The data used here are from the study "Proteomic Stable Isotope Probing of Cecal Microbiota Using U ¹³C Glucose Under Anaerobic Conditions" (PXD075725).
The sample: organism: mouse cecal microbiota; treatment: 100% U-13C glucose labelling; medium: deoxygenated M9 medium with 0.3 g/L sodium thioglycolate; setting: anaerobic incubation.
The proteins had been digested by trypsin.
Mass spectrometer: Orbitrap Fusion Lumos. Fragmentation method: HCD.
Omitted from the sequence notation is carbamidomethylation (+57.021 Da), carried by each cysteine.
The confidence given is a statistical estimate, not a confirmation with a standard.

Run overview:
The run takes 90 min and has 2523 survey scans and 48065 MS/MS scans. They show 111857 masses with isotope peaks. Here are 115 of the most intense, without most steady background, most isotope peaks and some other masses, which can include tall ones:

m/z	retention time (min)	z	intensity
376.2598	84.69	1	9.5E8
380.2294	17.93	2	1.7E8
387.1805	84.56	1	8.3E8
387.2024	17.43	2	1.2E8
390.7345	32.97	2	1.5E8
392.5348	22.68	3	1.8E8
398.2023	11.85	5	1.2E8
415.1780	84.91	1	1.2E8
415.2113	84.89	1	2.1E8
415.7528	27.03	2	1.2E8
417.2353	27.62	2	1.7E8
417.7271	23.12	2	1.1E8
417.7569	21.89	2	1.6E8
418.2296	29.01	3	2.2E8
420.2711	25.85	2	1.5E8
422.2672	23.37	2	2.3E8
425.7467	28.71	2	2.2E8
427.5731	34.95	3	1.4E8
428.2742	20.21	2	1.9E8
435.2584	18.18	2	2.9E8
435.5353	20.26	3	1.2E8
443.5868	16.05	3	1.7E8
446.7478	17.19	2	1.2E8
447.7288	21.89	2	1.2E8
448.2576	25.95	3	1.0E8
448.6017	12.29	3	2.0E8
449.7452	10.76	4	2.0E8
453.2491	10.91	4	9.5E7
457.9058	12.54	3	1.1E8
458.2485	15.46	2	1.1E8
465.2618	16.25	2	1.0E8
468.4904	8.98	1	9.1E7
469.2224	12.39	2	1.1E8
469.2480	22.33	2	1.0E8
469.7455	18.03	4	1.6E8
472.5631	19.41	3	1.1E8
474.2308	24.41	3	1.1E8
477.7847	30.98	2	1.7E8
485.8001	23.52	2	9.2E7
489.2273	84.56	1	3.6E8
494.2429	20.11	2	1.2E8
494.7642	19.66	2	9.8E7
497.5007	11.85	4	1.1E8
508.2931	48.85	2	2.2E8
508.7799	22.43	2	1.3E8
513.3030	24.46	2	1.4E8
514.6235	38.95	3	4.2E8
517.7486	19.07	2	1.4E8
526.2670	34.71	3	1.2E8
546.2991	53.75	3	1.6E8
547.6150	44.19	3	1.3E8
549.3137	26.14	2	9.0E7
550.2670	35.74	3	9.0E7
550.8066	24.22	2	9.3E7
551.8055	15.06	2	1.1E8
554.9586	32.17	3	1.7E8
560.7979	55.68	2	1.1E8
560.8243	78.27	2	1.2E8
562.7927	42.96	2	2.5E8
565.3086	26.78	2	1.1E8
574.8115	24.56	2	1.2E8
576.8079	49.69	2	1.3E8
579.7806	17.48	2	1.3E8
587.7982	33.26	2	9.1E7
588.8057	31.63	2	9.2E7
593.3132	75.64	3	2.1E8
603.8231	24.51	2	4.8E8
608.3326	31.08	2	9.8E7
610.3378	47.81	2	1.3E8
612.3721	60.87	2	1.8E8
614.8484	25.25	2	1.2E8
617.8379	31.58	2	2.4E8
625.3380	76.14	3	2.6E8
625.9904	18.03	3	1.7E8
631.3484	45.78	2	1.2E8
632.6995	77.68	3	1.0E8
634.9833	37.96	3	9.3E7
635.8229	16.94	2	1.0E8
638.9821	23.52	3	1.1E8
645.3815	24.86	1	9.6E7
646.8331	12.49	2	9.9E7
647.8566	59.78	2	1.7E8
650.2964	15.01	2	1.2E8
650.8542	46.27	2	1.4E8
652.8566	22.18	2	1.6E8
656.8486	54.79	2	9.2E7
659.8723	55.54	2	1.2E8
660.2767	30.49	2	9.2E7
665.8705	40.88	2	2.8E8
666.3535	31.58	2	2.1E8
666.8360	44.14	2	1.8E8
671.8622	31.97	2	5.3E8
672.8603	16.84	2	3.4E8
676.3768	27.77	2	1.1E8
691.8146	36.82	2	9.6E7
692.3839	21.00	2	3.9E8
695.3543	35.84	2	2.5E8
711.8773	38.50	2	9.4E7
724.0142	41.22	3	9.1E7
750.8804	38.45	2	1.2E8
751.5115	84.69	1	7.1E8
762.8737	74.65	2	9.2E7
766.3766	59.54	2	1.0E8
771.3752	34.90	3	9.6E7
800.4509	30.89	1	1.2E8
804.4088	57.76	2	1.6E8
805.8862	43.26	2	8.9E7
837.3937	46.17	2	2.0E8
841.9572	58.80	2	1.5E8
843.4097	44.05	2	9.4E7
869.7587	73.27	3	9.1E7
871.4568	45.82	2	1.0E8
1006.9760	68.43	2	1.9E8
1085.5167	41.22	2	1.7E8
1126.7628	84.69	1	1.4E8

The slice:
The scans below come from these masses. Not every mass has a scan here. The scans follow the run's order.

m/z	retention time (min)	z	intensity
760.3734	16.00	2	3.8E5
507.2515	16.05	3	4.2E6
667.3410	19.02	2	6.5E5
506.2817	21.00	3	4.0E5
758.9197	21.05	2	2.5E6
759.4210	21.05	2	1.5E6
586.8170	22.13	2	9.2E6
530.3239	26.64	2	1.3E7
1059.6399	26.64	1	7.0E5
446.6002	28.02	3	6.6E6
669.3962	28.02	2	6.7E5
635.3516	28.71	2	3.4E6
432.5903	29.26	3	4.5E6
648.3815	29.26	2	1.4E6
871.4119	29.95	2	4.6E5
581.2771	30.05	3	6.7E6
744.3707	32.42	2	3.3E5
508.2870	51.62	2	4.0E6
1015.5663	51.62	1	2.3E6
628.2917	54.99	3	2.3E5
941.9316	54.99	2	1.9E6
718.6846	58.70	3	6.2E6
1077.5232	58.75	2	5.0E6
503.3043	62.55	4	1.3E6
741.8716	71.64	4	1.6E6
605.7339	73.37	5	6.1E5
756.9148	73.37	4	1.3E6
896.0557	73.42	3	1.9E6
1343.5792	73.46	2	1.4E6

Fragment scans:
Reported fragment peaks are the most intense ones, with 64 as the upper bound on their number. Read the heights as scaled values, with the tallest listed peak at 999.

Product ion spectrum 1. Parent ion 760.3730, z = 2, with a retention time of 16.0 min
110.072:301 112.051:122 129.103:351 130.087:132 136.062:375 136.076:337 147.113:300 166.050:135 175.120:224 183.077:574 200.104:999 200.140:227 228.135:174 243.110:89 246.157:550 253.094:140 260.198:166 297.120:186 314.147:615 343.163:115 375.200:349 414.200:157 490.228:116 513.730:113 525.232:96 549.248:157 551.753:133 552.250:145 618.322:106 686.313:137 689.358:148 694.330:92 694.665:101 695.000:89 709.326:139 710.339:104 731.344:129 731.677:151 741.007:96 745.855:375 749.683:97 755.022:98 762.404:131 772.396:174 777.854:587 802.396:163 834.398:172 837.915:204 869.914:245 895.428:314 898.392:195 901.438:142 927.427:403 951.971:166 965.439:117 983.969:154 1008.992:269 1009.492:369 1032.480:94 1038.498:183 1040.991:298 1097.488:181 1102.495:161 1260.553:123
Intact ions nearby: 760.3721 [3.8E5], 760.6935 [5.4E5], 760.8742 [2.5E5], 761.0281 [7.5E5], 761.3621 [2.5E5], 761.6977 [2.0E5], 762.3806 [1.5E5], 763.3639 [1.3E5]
Candidates, best first:
#1 IDRDGEPDQAYIK (strong)
Assigned peaks: 129.10 [y1-H2O], 130.09 [y1-NH3], 136.08 [immonium Y], 147.11 [y1], 260.20 [y2], 513.73 [b9++], 549.25 [b10++], 686.31 [b6], 898.39 [b8], 1097.49 [b10], 1260.55 [b11]

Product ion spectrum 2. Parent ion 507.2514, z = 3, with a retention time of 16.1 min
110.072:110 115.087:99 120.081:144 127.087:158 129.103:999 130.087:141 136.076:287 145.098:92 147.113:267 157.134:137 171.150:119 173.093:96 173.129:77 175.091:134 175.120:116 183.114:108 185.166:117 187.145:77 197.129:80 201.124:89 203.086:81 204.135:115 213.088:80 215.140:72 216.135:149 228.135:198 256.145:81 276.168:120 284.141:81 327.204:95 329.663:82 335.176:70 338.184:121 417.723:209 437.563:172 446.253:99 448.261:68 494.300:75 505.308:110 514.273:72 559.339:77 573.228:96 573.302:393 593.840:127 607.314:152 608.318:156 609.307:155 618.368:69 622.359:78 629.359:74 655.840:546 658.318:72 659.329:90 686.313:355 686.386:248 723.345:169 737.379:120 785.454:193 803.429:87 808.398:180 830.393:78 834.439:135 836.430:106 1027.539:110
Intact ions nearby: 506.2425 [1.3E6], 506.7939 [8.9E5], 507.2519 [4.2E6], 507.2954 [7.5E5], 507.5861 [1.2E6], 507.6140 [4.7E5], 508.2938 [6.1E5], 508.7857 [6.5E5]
Candidates, best first:
#1 IDRDGEPDQAYIK (strong)
Assigned peaks: 129.10 [y1-H2O], 130.09 [y1-NH3], 136.08 [immonium Y], 147.11 [y1], 201.12 [a2], 417.72 [y7++], 494.30 [y4], 622.36 [y5], 658.32 [a6], 686.31 [b6], 737.38 [y6], 834.44 [y7]

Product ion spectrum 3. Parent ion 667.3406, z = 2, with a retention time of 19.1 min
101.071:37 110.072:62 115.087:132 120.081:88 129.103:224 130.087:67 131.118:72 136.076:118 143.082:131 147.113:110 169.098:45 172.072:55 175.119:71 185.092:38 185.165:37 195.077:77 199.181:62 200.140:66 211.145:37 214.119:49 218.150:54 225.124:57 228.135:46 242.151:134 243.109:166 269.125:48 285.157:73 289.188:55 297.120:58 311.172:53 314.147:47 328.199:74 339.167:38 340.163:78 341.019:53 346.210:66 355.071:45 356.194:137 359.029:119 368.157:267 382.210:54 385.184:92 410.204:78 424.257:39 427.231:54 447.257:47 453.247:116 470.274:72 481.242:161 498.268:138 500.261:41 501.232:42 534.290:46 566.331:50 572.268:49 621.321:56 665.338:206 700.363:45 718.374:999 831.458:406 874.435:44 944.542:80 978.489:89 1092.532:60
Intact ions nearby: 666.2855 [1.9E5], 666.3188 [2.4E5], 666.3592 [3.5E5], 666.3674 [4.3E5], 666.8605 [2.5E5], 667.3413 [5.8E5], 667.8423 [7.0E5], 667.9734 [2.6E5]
Candidates, best first:
#1 LQNPTNDYVAAK (very strong)
Assigned peaks: 101.07 [immonium Q], 129.10 [y1-H2O], 130.09 [y1-NH3], 136.08 [immonium Y], 147.11 [y1], 200.14 [y2-H2O], 218.15 [y2], 225.12 [b2-NH3], 242.15 [b2], 289.19 [y3], 328.20 [a3], 339.17 [b3-NH3], 340.16 [int(QNP)], 356.19 [b3], 453.25 [b4], 534.29 [y5-NH3], 978.49 [y9], 1092.53 [y10]

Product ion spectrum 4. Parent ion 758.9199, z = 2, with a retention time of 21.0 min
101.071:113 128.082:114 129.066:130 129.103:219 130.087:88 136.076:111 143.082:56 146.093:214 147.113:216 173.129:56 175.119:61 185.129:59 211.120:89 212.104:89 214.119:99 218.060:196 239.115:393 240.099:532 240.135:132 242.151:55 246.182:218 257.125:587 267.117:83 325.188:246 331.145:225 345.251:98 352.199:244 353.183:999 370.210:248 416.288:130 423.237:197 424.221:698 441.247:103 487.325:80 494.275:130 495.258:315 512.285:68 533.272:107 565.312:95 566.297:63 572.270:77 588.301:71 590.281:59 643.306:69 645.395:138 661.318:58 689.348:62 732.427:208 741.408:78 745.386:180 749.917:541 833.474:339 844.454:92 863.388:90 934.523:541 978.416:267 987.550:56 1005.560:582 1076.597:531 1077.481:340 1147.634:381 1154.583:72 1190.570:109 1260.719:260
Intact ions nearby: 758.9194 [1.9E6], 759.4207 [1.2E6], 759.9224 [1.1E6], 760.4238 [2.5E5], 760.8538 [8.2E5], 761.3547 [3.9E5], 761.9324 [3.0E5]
Candidates, best first:
#1 QQLAAATTSGTAAVVK (very strong)
Assigned peaks: 101.07 [a1], 129.10 [y1-H2O], 130.09 [y1-NH3], 143.08 [int(AA)], 147.11 [y1], 185.13 [int(LA)], 214.12 [int(AAA)], 239.12 [b2-H2O], 240.10 [b2-NH3], 242.15 [int(QL)], 246.18 [y2], 257.13 [b2], 345.25 [y3], 352.20 [b3-H2O], 353.18 [b3-NH3], 370.21 [b3], 416.29 [y4], 423.24 [b4-H2O], 424.22 [b4-NH3], 441.25 [b4], 487.33 [y5], 494.28 [b5-H2O], 495.26 [b5-NH3], 512.29 [b5], 565.31 [b6-H2O], 566.30 [b6-NH3], 645.40 [y7], 732.43 [y8], 749.92 [prec-H2O++], 833.47 [y9], 934.52 [y10], 987.55 [y11-H2O], 1005.56 [y11], 1076.60 [y12], 1147.63 [y13], 1154.58 [b13-H2O], 1260.72 [y14]

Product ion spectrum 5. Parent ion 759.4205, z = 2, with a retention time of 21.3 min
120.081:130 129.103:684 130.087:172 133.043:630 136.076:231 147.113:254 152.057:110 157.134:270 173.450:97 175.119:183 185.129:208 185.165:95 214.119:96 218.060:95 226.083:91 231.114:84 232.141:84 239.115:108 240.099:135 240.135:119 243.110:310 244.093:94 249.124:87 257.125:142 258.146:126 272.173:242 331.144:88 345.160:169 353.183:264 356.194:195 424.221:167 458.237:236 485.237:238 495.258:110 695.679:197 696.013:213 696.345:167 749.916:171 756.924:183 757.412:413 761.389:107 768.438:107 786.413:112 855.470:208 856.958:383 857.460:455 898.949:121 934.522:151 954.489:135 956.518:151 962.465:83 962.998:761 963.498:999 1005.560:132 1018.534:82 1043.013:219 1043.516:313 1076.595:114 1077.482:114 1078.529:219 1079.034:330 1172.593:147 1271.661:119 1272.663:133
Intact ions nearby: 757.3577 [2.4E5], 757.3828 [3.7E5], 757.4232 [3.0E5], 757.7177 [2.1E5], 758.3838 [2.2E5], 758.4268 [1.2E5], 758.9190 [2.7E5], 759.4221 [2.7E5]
Candidates, best first:
#1 QQLAAATTSGTAAVVK via the M+1 peak (strong)
Assigned peaks: 129.10 [y1-H2O], 130.09 [y1-NH3], 147.11 [y1], 239.12 [b2-H2O], 240.10 [b2-NH3], 257.13 [b2], 353.18 [b3-NH3], 424.22 [b4-NH3], 495.26 [b5-NH3], 749.92 [prec-H2O++], 934.52 [y10], 1005.56 [y11], 1076.60 [y12], 1172.59 [b13], 1271.66 [b14], 1272.66 [b14 iso1]

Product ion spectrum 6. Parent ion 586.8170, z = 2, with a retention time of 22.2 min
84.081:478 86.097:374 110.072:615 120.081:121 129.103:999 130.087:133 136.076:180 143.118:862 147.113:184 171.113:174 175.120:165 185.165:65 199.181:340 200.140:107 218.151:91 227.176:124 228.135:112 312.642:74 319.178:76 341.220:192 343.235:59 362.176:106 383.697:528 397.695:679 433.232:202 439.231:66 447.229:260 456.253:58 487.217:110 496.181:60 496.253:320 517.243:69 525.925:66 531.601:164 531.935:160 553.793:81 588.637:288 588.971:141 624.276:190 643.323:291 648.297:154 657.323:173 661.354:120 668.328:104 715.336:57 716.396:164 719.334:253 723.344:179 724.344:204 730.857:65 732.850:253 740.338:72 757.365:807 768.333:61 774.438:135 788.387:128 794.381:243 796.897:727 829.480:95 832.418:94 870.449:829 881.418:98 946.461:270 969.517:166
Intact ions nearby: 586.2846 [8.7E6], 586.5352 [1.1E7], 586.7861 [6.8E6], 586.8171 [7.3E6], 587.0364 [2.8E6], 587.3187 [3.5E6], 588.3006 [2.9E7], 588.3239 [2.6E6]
Candidates, best first:
#1 IINLATEQDR (strong)
Assigned peaks: 86.10 [immonium L/I], 175.12 [y1], 199.18 [a2], 227.18 [b2], 341.22 [b3], 648.30 [y5], 719.33 [y6], 832.42 [y7], 946.46 [y8]

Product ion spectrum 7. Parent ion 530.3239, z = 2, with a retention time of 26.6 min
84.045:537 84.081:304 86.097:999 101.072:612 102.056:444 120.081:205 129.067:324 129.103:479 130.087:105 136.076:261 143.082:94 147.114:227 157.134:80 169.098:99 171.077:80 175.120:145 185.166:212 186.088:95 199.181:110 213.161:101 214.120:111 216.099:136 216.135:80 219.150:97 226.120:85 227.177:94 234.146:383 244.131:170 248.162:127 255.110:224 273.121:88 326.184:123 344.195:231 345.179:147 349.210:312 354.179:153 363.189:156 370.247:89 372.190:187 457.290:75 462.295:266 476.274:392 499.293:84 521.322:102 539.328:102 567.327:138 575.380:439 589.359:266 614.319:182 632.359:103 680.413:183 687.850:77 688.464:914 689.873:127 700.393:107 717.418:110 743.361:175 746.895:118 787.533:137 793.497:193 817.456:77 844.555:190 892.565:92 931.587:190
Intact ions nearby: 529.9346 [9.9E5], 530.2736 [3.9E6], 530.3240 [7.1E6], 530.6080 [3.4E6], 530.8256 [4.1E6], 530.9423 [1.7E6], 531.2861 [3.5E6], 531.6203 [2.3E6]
Candidates, best first:
#1 GASGVIIITTK (very strong)
Assigned peaks: 84.08 [immonium K-NH3], 86.10 [immonium L/I], 101.07 [a2], 129.07 [b2], 129.10 [y1-H2O], 130.09 [y1-NH3], 147.11 [y1], 185.17 [int(VI-CO)], 199.18 [int(II-CO)], 213.16 [int(VI)], 216.10 [b3], 226.12 [int(SGV-H2O)], 227.18 [int(II)], 244.13 [int(SGV)], 248.16 [y2], 255.11 [b4-H2O], 273.12 [b4], 344.20 [a5], 349.21 [y3], 354.18 [b5-H2O], 372.19 [b5], 457.29 [y9-H2O++], 462.30 [y4], 521.32 [prec-H2O++], 575.38 [y5], 688.46 [y6], 787.53 [y7], 844.56 [y8], 931.59 [y9]

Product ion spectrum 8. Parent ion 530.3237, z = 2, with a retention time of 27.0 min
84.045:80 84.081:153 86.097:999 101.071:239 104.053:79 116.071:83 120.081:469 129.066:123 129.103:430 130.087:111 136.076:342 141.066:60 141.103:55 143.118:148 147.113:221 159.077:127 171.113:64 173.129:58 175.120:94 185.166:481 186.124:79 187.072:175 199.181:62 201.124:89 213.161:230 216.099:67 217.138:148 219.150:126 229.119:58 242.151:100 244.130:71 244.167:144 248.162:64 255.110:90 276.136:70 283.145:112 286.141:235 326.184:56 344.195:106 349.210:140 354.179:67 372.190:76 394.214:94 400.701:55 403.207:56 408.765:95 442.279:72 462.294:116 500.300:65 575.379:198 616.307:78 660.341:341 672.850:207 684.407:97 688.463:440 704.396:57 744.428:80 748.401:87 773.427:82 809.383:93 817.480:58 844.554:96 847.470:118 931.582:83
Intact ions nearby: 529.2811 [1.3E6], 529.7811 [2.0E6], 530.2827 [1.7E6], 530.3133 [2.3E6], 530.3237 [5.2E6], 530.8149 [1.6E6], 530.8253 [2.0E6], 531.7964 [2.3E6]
The same precursor as scan 7 and at about the same time. Recurring here: scan 7's y1, y2, y3, y4, y5, y6, y8 and y9.
Candidates, best first:
#1 GASGVIIITTK (very strong)
Assigned peaks: 84.08 [immonium K-NH3], 86.10 [immonium L/I], 101.07 [a2], 129.07 [b2], 129.10 [y1-H2O], 130.09 [y1-NH3], 147.11 [y1], 216.10 [b3], 244.13 [int(SGV)], 248.16 [y2], 255.11 [b4-H2O], 344.20 [a5], 349.21 [y3], 354.18 [b5-H2O], 372.19 [b5], 462.29 [y4], 575.38 [y5], 688.46 [y6], 844.55 [y8], 931.58 [y9]

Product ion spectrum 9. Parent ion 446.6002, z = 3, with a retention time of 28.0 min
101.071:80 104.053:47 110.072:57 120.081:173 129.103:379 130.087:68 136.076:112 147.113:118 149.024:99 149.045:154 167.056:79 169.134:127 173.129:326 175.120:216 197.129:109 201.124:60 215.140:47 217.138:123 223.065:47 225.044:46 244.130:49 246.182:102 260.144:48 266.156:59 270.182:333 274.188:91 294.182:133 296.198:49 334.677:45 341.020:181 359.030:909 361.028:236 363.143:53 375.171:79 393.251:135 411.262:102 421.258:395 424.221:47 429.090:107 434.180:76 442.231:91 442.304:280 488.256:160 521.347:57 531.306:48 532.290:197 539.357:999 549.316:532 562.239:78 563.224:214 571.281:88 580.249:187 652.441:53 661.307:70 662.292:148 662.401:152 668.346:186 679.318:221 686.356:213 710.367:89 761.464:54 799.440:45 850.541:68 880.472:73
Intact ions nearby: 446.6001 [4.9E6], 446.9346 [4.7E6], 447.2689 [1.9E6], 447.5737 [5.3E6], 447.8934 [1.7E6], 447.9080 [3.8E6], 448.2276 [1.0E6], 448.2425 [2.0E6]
Candidates, best first:
#1 IMKDPTIPPVVK (very strong)
Assigned peaks: 104.05 [immonium M], 129.10 [y1-H2O], 130.09 [y1-NH3], 147.11 [y1], 173.13 [y3++], 217.14 [a2], 246.18 [y2], 270.18 [y5++], 294.18 [int(PPV)], 296.20 [int(PVV)], 334.68 [b6-H2O++], 375.17 [int(MKD)], 393.25 [int(PPVV)], 442.23 [int(KDPT)], 442.30 [y4], 488.26 [b4], 539.36 [y5], 652.44 [y6], 668.35 [b6-H2O], 686.36 [b6], 799.44 [b7], 850.54 [y8]

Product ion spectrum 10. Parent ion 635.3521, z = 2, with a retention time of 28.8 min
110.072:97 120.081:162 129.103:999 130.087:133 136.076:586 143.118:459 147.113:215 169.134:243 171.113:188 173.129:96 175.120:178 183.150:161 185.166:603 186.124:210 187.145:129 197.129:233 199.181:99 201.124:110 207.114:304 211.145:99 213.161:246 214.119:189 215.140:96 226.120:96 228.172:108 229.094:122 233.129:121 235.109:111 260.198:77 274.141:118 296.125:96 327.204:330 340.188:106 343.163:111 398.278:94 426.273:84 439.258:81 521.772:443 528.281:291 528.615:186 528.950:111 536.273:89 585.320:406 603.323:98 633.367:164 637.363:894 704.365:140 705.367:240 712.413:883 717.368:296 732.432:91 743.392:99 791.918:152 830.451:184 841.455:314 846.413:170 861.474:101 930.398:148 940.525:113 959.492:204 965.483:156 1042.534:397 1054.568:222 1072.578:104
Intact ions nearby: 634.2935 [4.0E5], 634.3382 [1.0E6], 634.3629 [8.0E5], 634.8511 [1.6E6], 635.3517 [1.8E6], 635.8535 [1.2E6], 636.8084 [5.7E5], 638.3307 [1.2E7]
Candidates, best first:
#1 VPLELNSAGVNR via the M+1 peak (very strong)
Assigned peaks: 169.13 [a2], 175.12 [y1], 197.13 [b2], 439.26 [b4], 528.28 [y10-NH3++], 585.32 [y11++], 603.32 [y6], 717.37 [y7], 830.45 [y8], 959.49 [y9], 1054.57 [y10-H2O], 1072.58 [y10]

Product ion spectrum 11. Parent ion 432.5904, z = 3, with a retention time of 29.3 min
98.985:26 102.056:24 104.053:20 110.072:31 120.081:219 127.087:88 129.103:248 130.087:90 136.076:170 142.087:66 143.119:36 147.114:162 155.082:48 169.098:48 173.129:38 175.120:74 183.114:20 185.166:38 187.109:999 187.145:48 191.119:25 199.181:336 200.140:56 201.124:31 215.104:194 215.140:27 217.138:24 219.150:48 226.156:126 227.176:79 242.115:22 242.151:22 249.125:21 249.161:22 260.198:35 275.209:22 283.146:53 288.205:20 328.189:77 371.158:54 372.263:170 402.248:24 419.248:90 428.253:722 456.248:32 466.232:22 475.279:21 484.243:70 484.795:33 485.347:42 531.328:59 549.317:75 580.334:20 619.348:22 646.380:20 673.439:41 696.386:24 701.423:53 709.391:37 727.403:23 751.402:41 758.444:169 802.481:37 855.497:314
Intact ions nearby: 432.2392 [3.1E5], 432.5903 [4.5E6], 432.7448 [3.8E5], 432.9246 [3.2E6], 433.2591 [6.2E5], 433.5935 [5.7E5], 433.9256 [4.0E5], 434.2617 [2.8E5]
Candidates, best first:
#1 DVIIPGSELPKK (very strong)
Assigned peaks: 102.06 [immonium E], 127.09 [int(PG-CO)], 129.10 [y1-H2O], 130.09 [y1-NH3], 147.11 [y1], 155.08 [int(PG)], 187.11 [a2], 199.18 [int(II-CO)], 215.10 [b2], 226.16 [int(PK)], 227.18 [int(II)], 242.12 [int(PGS)], 275.21 [y2], 328.19 [b3], 371.16 [int(PGSE)], 372.26 [y3], 419.25 [y8-H2O++], 428.25 [y8++], 484.24 [int(PGSEL)], 484.80 [y9++], 485.35 [y4], 701.42 [y6], 758.44 [y7], 855.50 [y8]

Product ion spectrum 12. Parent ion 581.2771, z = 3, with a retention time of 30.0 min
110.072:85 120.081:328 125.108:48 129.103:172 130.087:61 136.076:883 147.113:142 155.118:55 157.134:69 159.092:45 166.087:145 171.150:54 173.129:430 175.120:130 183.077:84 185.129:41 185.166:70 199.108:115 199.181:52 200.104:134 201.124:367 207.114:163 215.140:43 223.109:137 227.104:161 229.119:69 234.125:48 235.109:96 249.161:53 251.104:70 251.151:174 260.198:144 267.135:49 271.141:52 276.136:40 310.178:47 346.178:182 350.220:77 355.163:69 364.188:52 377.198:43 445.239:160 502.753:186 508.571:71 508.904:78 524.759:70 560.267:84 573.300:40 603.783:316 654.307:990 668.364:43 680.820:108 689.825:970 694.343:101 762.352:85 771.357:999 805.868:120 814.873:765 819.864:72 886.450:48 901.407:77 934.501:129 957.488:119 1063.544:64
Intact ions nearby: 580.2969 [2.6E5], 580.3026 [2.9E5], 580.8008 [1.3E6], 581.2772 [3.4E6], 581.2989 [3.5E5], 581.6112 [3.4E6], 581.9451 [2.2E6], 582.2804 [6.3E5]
Candidates, best first:
#1 LSYATSDDNIREAMR (strong)
#2 LSYATSDDNLREAMR (very weak)
Leucine and isoleucine cannot be told apart here.
Assigned peaks (best match): 136.08 [immonium Y], 173.13 [a2], 175.12 [y1], 201.12 [b2], 207.11 [int(YA-CO)], 223.11 [int(SY-CO)], 235.11 [int(YA)], 251.10 [int(SY)], 346.18 [b3-H2O], 364.19 [b3], 377.20 [y3], 445.24 [y7++], 502.75 [y8++], 560.27 [y9++], 603.78 [y10++], 654.31 [y11++], 680.82 [y12-H2O++], 689.83 [y12++], 762.35 [y13-H2O++], 771.36 [y13++], 805.87 [y14-H2O++], 814.87 [y14++]

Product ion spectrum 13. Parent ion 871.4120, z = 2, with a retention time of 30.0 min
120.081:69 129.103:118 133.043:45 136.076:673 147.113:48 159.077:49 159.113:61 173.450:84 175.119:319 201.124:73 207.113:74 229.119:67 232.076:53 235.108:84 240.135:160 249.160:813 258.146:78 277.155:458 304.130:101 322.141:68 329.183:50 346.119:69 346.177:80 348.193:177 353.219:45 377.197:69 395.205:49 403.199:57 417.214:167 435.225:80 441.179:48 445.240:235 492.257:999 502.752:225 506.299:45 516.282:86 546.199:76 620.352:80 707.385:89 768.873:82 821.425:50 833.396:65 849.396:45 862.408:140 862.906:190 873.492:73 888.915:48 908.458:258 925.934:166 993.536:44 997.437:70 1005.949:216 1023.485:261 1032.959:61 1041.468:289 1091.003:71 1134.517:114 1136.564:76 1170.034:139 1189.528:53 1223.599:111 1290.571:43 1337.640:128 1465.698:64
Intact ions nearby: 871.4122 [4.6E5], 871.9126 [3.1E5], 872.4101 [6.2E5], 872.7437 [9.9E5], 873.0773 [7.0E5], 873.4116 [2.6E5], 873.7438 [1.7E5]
Same neutral mass as scan 12, at another charge and at about the same time. The peaks in common include that scan's b2, y1, y3, y7++ and y8++.
Candidates, best first:
#1 LSYATSDDNIREAMR (moderate)
#2 LSYATSDDNLREAMR (very weak)
Leucine and isoleucine cannot be told apart here.
Assigned peaks (best match): 136.08 [immonium Y], 175.12 [y1], 201.12 [b2], 304.13 [int(SYA-H2O)], 322.14 [int(SYA)], 346.18 [b3-H2O], 377.20 [y3], 417.21 [b4-H2O], 435.23 [b4], 445.24 [y7++], 502.75 [y8++], 862.41 [prec-H2O++], 862.91 [prec-NH3++], 1189.53 [y10-NH3], 1290.57 [y11-NH3]
Probably mixed in: LYASVACGQEAQNSIDSNSKPGYR (3+, m/z 872.41): 277.16 [b2], 348.19 [b3], 395.21 [y3], 492.26 [y4], 620.35 [y5], 707.39 [y6], 821.43 [y7], 908.46 [y8], 1023.49 [y9], 1223.60 [y11], 1337.64 [y12], 1465.70 [y13]

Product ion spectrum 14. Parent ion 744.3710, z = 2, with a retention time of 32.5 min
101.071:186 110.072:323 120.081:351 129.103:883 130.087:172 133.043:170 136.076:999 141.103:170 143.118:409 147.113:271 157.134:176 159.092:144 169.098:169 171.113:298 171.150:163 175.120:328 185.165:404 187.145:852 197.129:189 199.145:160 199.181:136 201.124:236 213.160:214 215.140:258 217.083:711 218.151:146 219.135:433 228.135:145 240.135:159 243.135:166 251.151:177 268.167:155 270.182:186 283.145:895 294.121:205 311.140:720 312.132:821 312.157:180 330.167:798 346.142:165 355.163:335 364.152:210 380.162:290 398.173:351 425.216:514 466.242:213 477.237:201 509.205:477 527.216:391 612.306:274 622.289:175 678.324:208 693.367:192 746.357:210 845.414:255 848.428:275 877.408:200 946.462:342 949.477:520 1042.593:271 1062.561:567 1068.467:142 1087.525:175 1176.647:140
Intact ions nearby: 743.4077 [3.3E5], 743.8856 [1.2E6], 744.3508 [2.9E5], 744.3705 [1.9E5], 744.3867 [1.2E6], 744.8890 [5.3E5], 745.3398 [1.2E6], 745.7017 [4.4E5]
Candidates, best first:
#1 VAVMGCVVNGPGEAK (strong)
Assigned peaks: 129.10 [y1-H2O], 130.09 [y1-NH3], 133.04 [immonium C(cam)], 143.12 [a2], 147.11 [y1], 171.11 [b2], 201.12 [y2-NH3], 218.15 [y2], 270.18 [b3], 330.17 [y3-NH3], 1087.53 [y11]

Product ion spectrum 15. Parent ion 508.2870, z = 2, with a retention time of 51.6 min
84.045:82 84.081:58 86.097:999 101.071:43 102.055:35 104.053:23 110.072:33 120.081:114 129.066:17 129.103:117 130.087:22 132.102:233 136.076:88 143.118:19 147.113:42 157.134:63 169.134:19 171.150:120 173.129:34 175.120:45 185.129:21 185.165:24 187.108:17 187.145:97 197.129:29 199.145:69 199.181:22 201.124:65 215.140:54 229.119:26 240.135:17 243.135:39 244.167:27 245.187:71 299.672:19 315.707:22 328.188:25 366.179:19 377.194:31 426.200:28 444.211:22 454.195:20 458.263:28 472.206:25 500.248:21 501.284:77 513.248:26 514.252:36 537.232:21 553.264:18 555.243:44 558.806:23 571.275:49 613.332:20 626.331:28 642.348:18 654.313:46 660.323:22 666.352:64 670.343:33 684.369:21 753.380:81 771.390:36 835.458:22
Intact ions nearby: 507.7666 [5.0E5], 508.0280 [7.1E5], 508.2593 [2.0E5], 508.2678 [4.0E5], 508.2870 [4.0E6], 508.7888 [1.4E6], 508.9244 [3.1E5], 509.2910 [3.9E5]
Candidates, best first:
#1 VVEGEGVTIL (very strong)
Assigned peaks: 84.05 [immonium E-H2O], 86.10 [immonium L/I], 102.06 [immonium E], 132.10 [y1], 171.15 [a2], 173.13 [int(VT-CO)], 187.15 [int(TI-CO)], 197.13 [int(TI-H2O)], 199.15 [b2], 201.12 [int(VT)], 215.14 [int(TI)], 229.12 [int(VE)], 245.19 [y2], 328.19 [b3], 514.25 [b5], 553.26 [b6-H2O], 571.28 [b6], 642.35 [a7], 670.34 [b7], 753.38 [b8-H2O], 771.39 [b8]

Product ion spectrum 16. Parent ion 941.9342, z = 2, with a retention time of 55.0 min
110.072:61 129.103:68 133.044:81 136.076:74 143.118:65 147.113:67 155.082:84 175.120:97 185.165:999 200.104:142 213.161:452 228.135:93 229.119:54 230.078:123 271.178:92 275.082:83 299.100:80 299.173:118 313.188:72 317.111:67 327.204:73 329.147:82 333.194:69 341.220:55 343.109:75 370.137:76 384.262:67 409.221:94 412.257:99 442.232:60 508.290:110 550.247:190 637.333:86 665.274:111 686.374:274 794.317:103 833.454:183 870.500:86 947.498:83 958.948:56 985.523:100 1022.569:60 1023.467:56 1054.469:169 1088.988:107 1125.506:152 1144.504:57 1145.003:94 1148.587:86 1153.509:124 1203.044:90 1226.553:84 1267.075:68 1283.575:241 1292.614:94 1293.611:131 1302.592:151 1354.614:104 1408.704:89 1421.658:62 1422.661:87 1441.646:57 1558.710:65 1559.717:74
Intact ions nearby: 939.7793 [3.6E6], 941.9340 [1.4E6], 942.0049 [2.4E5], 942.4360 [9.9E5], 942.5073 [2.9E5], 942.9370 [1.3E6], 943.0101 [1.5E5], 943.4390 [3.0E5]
Candidates, best first:
#1 IVNDSAGTAIFEDGCWK (very strong)
Assigned peaks: 129.10 [y1-H2O], 133.04 [immonium C(cam)], 147.11 [y1], 185.17 [a2], 213.16 [b2], 299.10 [int(NDS-H2O)], 317.11 [int(NDS)], 327.20 [b3], 329.15 [int(VND)], 333.19 [y2], 442.23 [b4], 550.25 [y4], 665.27 [y5], 794.32 [y6], 1054.47 [y8], 1125.51 [y9], 1226.55 [y10], 1283.58 [y11], 1354.61 [y12], 1441.65 [y13]

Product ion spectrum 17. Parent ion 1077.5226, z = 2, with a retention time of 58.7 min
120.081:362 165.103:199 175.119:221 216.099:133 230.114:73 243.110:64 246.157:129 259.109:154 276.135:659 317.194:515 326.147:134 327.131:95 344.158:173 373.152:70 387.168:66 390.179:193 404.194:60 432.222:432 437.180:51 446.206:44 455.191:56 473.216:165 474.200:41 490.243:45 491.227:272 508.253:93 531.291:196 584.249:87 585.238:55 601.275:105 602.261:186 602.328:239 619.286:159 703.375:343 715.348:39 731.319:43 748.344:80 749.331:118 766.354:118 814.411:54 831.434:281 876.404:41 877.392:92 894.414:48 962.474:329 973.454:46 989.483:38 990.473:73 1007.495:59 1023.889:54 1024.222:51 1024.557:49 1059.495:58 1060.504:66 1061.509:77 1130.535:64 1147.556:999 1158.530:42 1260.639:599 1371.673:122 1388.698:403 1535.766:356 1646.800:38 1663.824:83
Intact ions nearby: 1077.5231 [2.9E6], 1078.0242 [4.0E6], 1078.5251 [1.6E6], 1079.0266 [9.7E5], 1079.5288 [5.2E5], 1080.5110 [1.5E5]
Candidates, best first:
#1 FQNTQFQLANMQTAVDAAR (very strong)
Assigned peaks: 120.08 [immonium F], 175.12 [y1], 216.10 [int(NT)], 230.11 [int(TQ)], 243.11 [int(QN)], 246.16 [y2], 259.11 [b2-NH3], 276.14 [b2], 317.19 [y3], 326.15 [int(QNT-H2O)], 344.16 [int(QNT)], 373.15 [b3-NH3], 390.18 [b3], 404.19 [int(QFQ)], 432.22 [y4], 473.22 [b4-H2O], 474.20 [b4-NH3], 491.23 [b4], 531.29 [y5], 601.28 [b5-H2O], 602.26 [b5-NH3], 602.33 [y6], 619.29 [b5], 703.38 [y7], 748.34 [b6-H2O], 749.33 [b6-NH3], 766.35 [b6], 814.41 [y8-NH3], 831.43 [y8], 876.40 [b7-H2O], 877.39 [b7-NH3], 894.41 [b7], 962.47 [y9], 989.48 [b8-H2O], 990.47 [b8-NH3], 1007.50 [b8], 1059.50 [y10-NH3], 1060.50 [y10-NH3 iso1], 1061.51 [b9-NH3], 1130.54 [y11-NH3], 1147.56 [y11], 1260.64 [y12], 1371.67 [y13-NH3], 1388.70 [y13], 1535.77 [y14], 1646.80 [y15-NH3], 1663.82 [y15]

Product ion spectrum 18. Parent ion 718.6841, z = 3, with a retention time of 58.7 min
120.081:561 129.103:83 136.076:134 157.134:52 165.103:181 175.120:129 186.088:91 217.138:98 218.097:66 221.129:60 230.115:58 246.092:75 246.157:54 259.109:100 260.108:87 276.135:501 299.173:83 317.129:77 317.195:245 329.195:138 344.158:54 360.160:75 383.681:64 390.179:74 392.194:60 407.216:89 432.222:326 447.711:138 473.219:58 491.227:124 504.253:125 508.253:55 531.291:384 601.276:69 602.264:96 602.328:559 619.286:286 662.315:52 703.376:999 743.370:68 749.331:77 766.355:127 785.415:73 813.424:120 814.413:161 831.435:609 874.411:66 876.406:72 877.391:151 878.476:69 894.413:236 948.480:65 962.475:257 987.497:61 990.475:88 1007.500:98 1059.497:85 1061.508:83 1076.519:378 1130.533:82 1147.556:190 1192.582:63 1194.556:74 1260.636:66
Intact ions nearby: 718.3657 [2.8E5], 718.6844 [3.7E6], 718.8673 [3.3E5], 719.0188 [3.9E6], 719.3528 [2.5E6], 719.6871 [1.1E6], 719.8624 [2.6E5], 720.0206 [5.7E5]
Same neutral mass as scan 17, at another charge and at about the same time. Shared peaks include scan 17's y4, y5, y6, y7, y8, y9, y11 and y12.
Candidates, best first:
#1 FQNTQFQLANMQTAVDAAR (very strong)
Assigned peaks: 120.08 [immonium F], 175.12 [y1], 186.09 [int(AN)], 218.10 [int(NM-CO)], 230.12 [int(TQ)], 246.09 [int(NM)], 246.16 [y2], 259.11 [b2-NH3], 260.11 [int(MQ)], 276.14 [b2], 299.17 [int(LAN)], 317.13 [int(ANM)], 317.20 [y3], 344.16 [int(QNT)], 390.18 [b3], 407.22 [y8-H2O++], 432.22 [y4], 473.22 [b4-H2O], 491.23 [b4], 531.29 [y5], 601.28 [b5-H2O], 602.26 [b5-NH3], 602.33 [y6], 619.29 [b5], 703.38 [y7], 749.33 [b6-NH3], 766.36 [b6], 813.42 [y8-H2O], 814.41 [y8-NH3], 831.44 [y8], 876.41 [b7-H2O], 877.39 [b7-NH3], 894.41 [b7], 962.48 [y9], 990.48 [b8-NH3], 1007.50 [b8], 1059.50 [y10-NH3], 1061.51 [b9-NH3], 1076.52 [y10], 1130.53 [y11-NH3], 1147.56 [y11], 1192.58 [b10], 1260.64 [y12]

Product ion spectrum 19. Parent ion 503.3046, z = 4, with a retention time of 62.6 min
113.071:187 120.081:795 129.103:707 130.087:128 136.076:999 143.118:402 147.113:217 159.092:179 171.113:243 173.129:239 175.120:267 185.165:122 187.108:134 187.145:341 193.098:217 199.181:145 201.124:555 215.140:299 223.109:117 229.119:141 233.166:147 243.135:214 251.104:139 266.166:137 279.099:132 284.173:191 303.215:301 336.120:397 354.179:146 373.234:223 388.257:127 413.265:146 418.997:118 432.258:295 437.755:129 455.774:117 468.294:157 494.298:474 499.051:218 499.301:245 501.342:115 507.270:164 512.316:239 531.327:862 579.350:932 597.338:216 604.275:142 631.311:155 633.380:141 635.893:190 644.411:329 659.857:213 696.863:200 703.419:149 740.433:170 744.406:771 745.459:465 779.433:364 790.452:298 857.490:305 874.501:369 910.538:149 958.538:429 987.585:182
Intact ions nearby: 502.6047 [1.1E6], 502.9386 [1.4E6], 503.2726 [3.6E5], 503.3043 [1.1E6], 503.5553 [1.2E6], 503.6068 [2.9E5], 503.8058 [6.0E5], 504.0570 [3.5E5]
Candidates, best first: unidentified

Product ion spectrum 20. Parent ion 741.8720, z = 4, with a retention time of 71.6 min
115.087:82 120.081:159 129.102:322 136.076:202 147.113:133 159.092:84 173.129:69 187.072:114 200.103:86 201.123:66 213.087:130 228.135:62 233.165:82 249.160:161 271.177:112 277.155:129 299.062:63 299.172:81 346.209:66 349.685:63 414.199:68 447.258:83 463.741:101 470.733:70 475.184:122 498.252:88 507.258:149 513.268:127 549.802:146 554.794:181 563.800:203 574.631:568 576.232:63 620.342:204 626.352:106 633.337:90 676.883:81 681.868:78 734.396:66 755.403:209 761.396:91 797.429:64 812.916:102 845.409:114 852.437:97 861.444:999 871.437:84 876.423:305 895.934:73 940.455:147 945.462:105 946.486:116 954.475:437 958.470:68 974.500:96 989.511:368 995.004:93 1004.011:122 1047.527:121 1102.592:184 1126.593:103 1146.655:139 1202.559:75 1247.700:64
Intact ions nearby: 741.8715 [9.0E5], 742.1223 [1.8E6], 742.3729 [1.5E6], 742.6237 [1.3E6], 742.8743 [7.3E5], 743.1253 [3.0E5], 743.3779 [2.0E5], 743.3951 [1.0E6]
Candidates, best first:
#1 AAGVDVINMSVGEPDFDTPDFIKEAAKK (very strong)
Assigned peaks: 115.09 [a2], 120.08 [immonium F], 129.10 [y1-H2O], 147.11 [y1], 187.07 [int(GE)], 200.10 [b3], 213.09 [int(PD)], 228.14 [int(IN)], 271.18 [a4], 299.17 [b4], 414.20 [b5], 475.18 [int(PDFD)], 513.27 [b6], 574.63 [y15+++], 576.23 [int(PDFDT)], 626.35 [b7], 681.87 [y12++], 755.40 [y13++], 812.92 [y14++], 852.44 [y15-H2O++], 861.44 [y15++], 871.44 [b9], 940.46 [b10-H2O], 945.46 [y17-H2O++], 954.48 [y17++], 958.47 [b10], 995.00 [y18-H2O++], 1004.01 [y18++], 1047.53 [y19++], 1146.66 [y10], 1247.70 [y11]

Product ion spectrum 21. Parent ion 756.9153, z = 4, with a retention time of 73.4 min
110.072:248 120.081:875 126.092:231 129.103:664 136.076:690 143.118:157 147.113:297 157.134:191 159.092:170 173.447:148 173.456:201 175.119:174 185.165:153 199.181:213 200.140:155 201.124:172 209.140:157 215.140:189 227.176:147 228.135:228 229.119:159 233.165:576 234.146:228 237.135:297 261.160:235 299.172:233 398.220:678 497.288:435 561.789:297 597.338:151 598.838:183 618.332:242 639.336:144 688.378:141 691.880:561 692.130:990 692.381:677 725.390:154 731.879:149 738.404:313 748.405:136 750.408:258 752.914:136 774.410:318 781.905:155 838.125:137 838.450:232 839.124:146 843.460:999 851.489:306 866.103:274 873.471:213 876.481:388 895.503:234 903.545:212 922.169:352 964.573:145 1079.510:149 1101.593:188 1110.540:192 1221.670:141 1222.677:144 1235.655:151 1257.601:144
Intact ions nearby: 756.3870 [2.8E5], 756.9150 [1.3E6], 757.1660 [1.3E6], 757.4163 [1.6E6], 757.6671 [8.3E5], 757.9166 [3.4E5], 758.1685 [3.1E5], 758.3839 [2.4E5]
Candidates, best first:
#1 FLHVPQREDIPETIKEQLIVELYSK (very strong)
Assigned peaks: 110.07 [immonium H], 120.08 [immonium F], 129.10 [y1-H2O], 136.08 [immonium Y], 147.11 [y1], 199.18 [int(LI-CO)], 201.12 [int(DI-CO)], 209.14 [int(HV-CO)], 215.14 [int(TI)], 227.18 [int(LI)], 229.12 [int(DI)], 233.17 [a2], 234.15 [y2], 237.14 [int(HV)], 261.16 [b2], 398.22 [b3], 497.29 [b4], 561.79 [b9++], 597.34 [y15+++], 618.33 [b10++], 639.34 [y5], 691.88 [y23++++], 692.13 [y23++++ iso1], 692.38 [y23++++ iso2], 725.39 [b18+++], 738.40 [y6], 781.91 [b13++], 838.45 [b14++], 839.12 [b21+++], 843.46 [y21+++], 851.49 [y7], 876.48 [y22+++], 895.50 [y15++], 922.17 [y23+++], 964.57 [y8], 1221.67 [y10], 1222.68 [y10 iso1], 1235.66 [b10]

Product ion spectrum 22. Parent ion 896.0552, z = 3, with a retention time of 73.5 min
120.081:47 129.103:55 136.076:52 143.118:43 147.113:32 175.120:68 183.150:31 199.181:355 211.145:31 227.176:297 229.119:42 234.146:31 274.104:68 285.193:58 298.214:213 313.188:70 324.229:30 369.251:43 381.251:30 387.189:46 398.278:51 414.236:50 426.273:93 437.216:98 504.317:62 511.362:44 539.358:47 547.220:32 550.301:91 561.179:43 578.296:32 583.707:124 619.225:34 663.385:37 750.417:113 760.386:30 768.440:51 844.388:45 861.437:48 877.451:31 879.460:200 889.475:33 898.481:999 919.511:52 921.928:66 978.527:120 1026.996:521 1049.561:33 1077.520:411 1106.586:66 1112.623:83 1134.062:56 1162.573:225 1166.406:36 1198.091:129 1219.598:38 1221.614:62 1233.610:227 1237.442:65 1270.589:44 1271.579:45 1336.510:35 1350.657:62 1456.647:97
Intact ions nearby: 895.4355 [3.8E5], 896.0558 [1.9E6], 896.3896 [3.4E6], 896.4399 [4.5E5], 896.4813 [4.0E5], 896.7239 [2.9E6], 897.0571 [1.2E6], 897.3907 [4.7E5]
Candidates, best first:
#1 SGEICGCGCNAAVEDGAVESLIFDR (very strong)
Assigned peaks: 120.08 [immonium F], 175.12 [y1], 274.10 [b3], 387.19 [b4], 437.22 [y3], 547.22 [b5], 550.30 [y4], 663.39 [y5], 750.42 [y6], 879.46 [y7], 978.53 [y8], 1049.56 [y9], 1106.59 [y10], 1166.41 [b11], 1221.61 [y11], 1237.44 [b12], 1336.51 [b13], 1350.66 [y12]

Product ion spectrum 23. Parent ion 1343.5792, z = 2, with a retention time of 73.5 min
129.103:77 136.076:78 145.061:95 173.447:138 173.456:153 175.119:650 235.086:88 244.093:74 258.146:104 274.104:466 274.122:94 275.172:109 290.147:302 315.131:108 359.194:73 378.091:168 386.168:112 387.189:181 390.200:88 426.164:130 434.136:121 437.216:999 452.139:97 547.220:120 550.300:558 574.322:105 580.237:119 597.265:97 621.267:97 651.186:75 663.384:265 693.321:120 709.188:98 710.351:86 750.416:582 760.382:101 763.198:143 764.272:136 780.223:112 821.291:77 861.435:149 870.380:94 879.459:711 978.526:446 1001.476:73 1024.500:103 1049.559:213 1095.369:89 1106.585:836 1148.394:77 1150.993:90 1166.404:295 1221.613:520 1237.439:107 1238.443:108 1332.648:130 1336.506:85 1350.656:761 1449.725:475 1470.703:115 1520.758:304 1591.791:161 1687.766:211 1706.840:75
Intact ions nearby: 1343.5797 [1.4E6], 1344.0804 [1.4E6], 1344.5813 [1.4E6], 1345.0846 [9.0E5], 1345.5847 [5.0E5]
The same neutral mass as scan 22, at another charge and at about the same time. Recurring here: scan 22's y5, y6, y7, y8, y9, y10, y11 and y12.
Candidates, best first:
#1 SGEICGCGCNAAVEDGAVESLIFDR (very strong)
Assigned peaks: 145.06 [b2], 175.12 [y1], 244.09 [int(DGA)], 274.10 [b3], 274.12 [int(IC)], 290.15 [y2], 359.19 [a4], 378.09 [int(CGC)], 387.19 [b4], 437.22 [y3], 547.22 [b5], 550.30 [y4], 663.38 [y5], 750.42 [y6], 764.27 [b7], 821.29 [b8], 879.46 [y7], 978.53 [y8], 1049.56 [y9], 1095.37 [b10], 1106.59 [y10], 1148.39 [b11-H2O], 1166.40 [b11], 1221.61 [y11], 1237.44 [b12], 1238.44 [b12 iso1], 1332.65 [y12-H2O], 1336.51 [b13], 1350.66 [y12], 1449.73 [y13], 1520.76 [y14], 1591.79 [y15]

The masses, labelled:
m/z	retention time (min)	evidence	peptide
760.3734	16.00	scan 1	IDRDGEPDQAYIK
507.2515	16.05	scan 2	IDRDGEPDQAYIK
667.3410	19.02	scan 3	LQNPTNDYVAAK
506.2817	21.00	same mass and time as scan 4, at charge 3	QQLAAATTSGTAAVVK
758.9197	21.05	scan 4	QQLAAATTSGTAAVVK
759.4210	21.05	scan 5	QQLAAATTSGTAAVVK via the M+1 peak
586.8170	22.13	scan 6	IINLATEQDR
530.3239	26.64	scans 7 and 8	GASGVIIITTK
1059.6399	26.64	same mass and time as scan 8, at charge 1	GASGVIIITTK
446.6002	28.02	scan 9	IMKDPTIPPVVK
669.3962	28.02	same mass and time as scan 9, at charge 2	IMKDPTIPPVVK
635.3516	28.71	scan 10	VPLELNSAGVNR via the M+1 peak
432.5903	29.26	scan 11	DVIIPGSELPKK
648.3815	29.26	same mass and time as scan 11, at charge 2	DVIIPGSELPKK
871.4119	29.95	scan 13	LSYATSDDNIREAMR (I or L uncertain)
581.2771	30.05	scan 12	LSYATSDDNIREAMR
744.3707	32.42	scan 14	VAVMGCVVNGPGEAK
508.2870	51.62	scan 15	VVEGEGVTIL
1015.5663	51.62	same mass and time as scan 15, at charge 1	VVEGEGVTIL
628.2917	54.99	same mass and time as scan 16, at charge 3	IVNDSAGTAIFEDGCWK
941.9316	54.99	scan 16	IVNDSAGTAIFEDGCWK
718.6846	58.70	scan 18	FQNTQFQLANMQTAVDAAR
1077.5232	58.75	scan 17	FQNTQFQLANMQTAVDAAR
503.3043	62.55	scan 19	not assigned
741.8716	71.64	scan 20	AAGVDVINMSVGEPDFDTPDFIKEAAKK
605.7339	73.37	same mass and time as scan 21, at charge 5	FLHVPQREDIPETIKEQLIVELYSK
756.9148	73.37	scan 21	FLHVPQREDIPETIKEQLIVELYSK
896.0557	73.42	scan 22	SGEICGCGCNAAVEDGAVESLIFDR
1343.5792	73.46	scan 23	SGEICGCGCNAAVEDGAVESLIFDR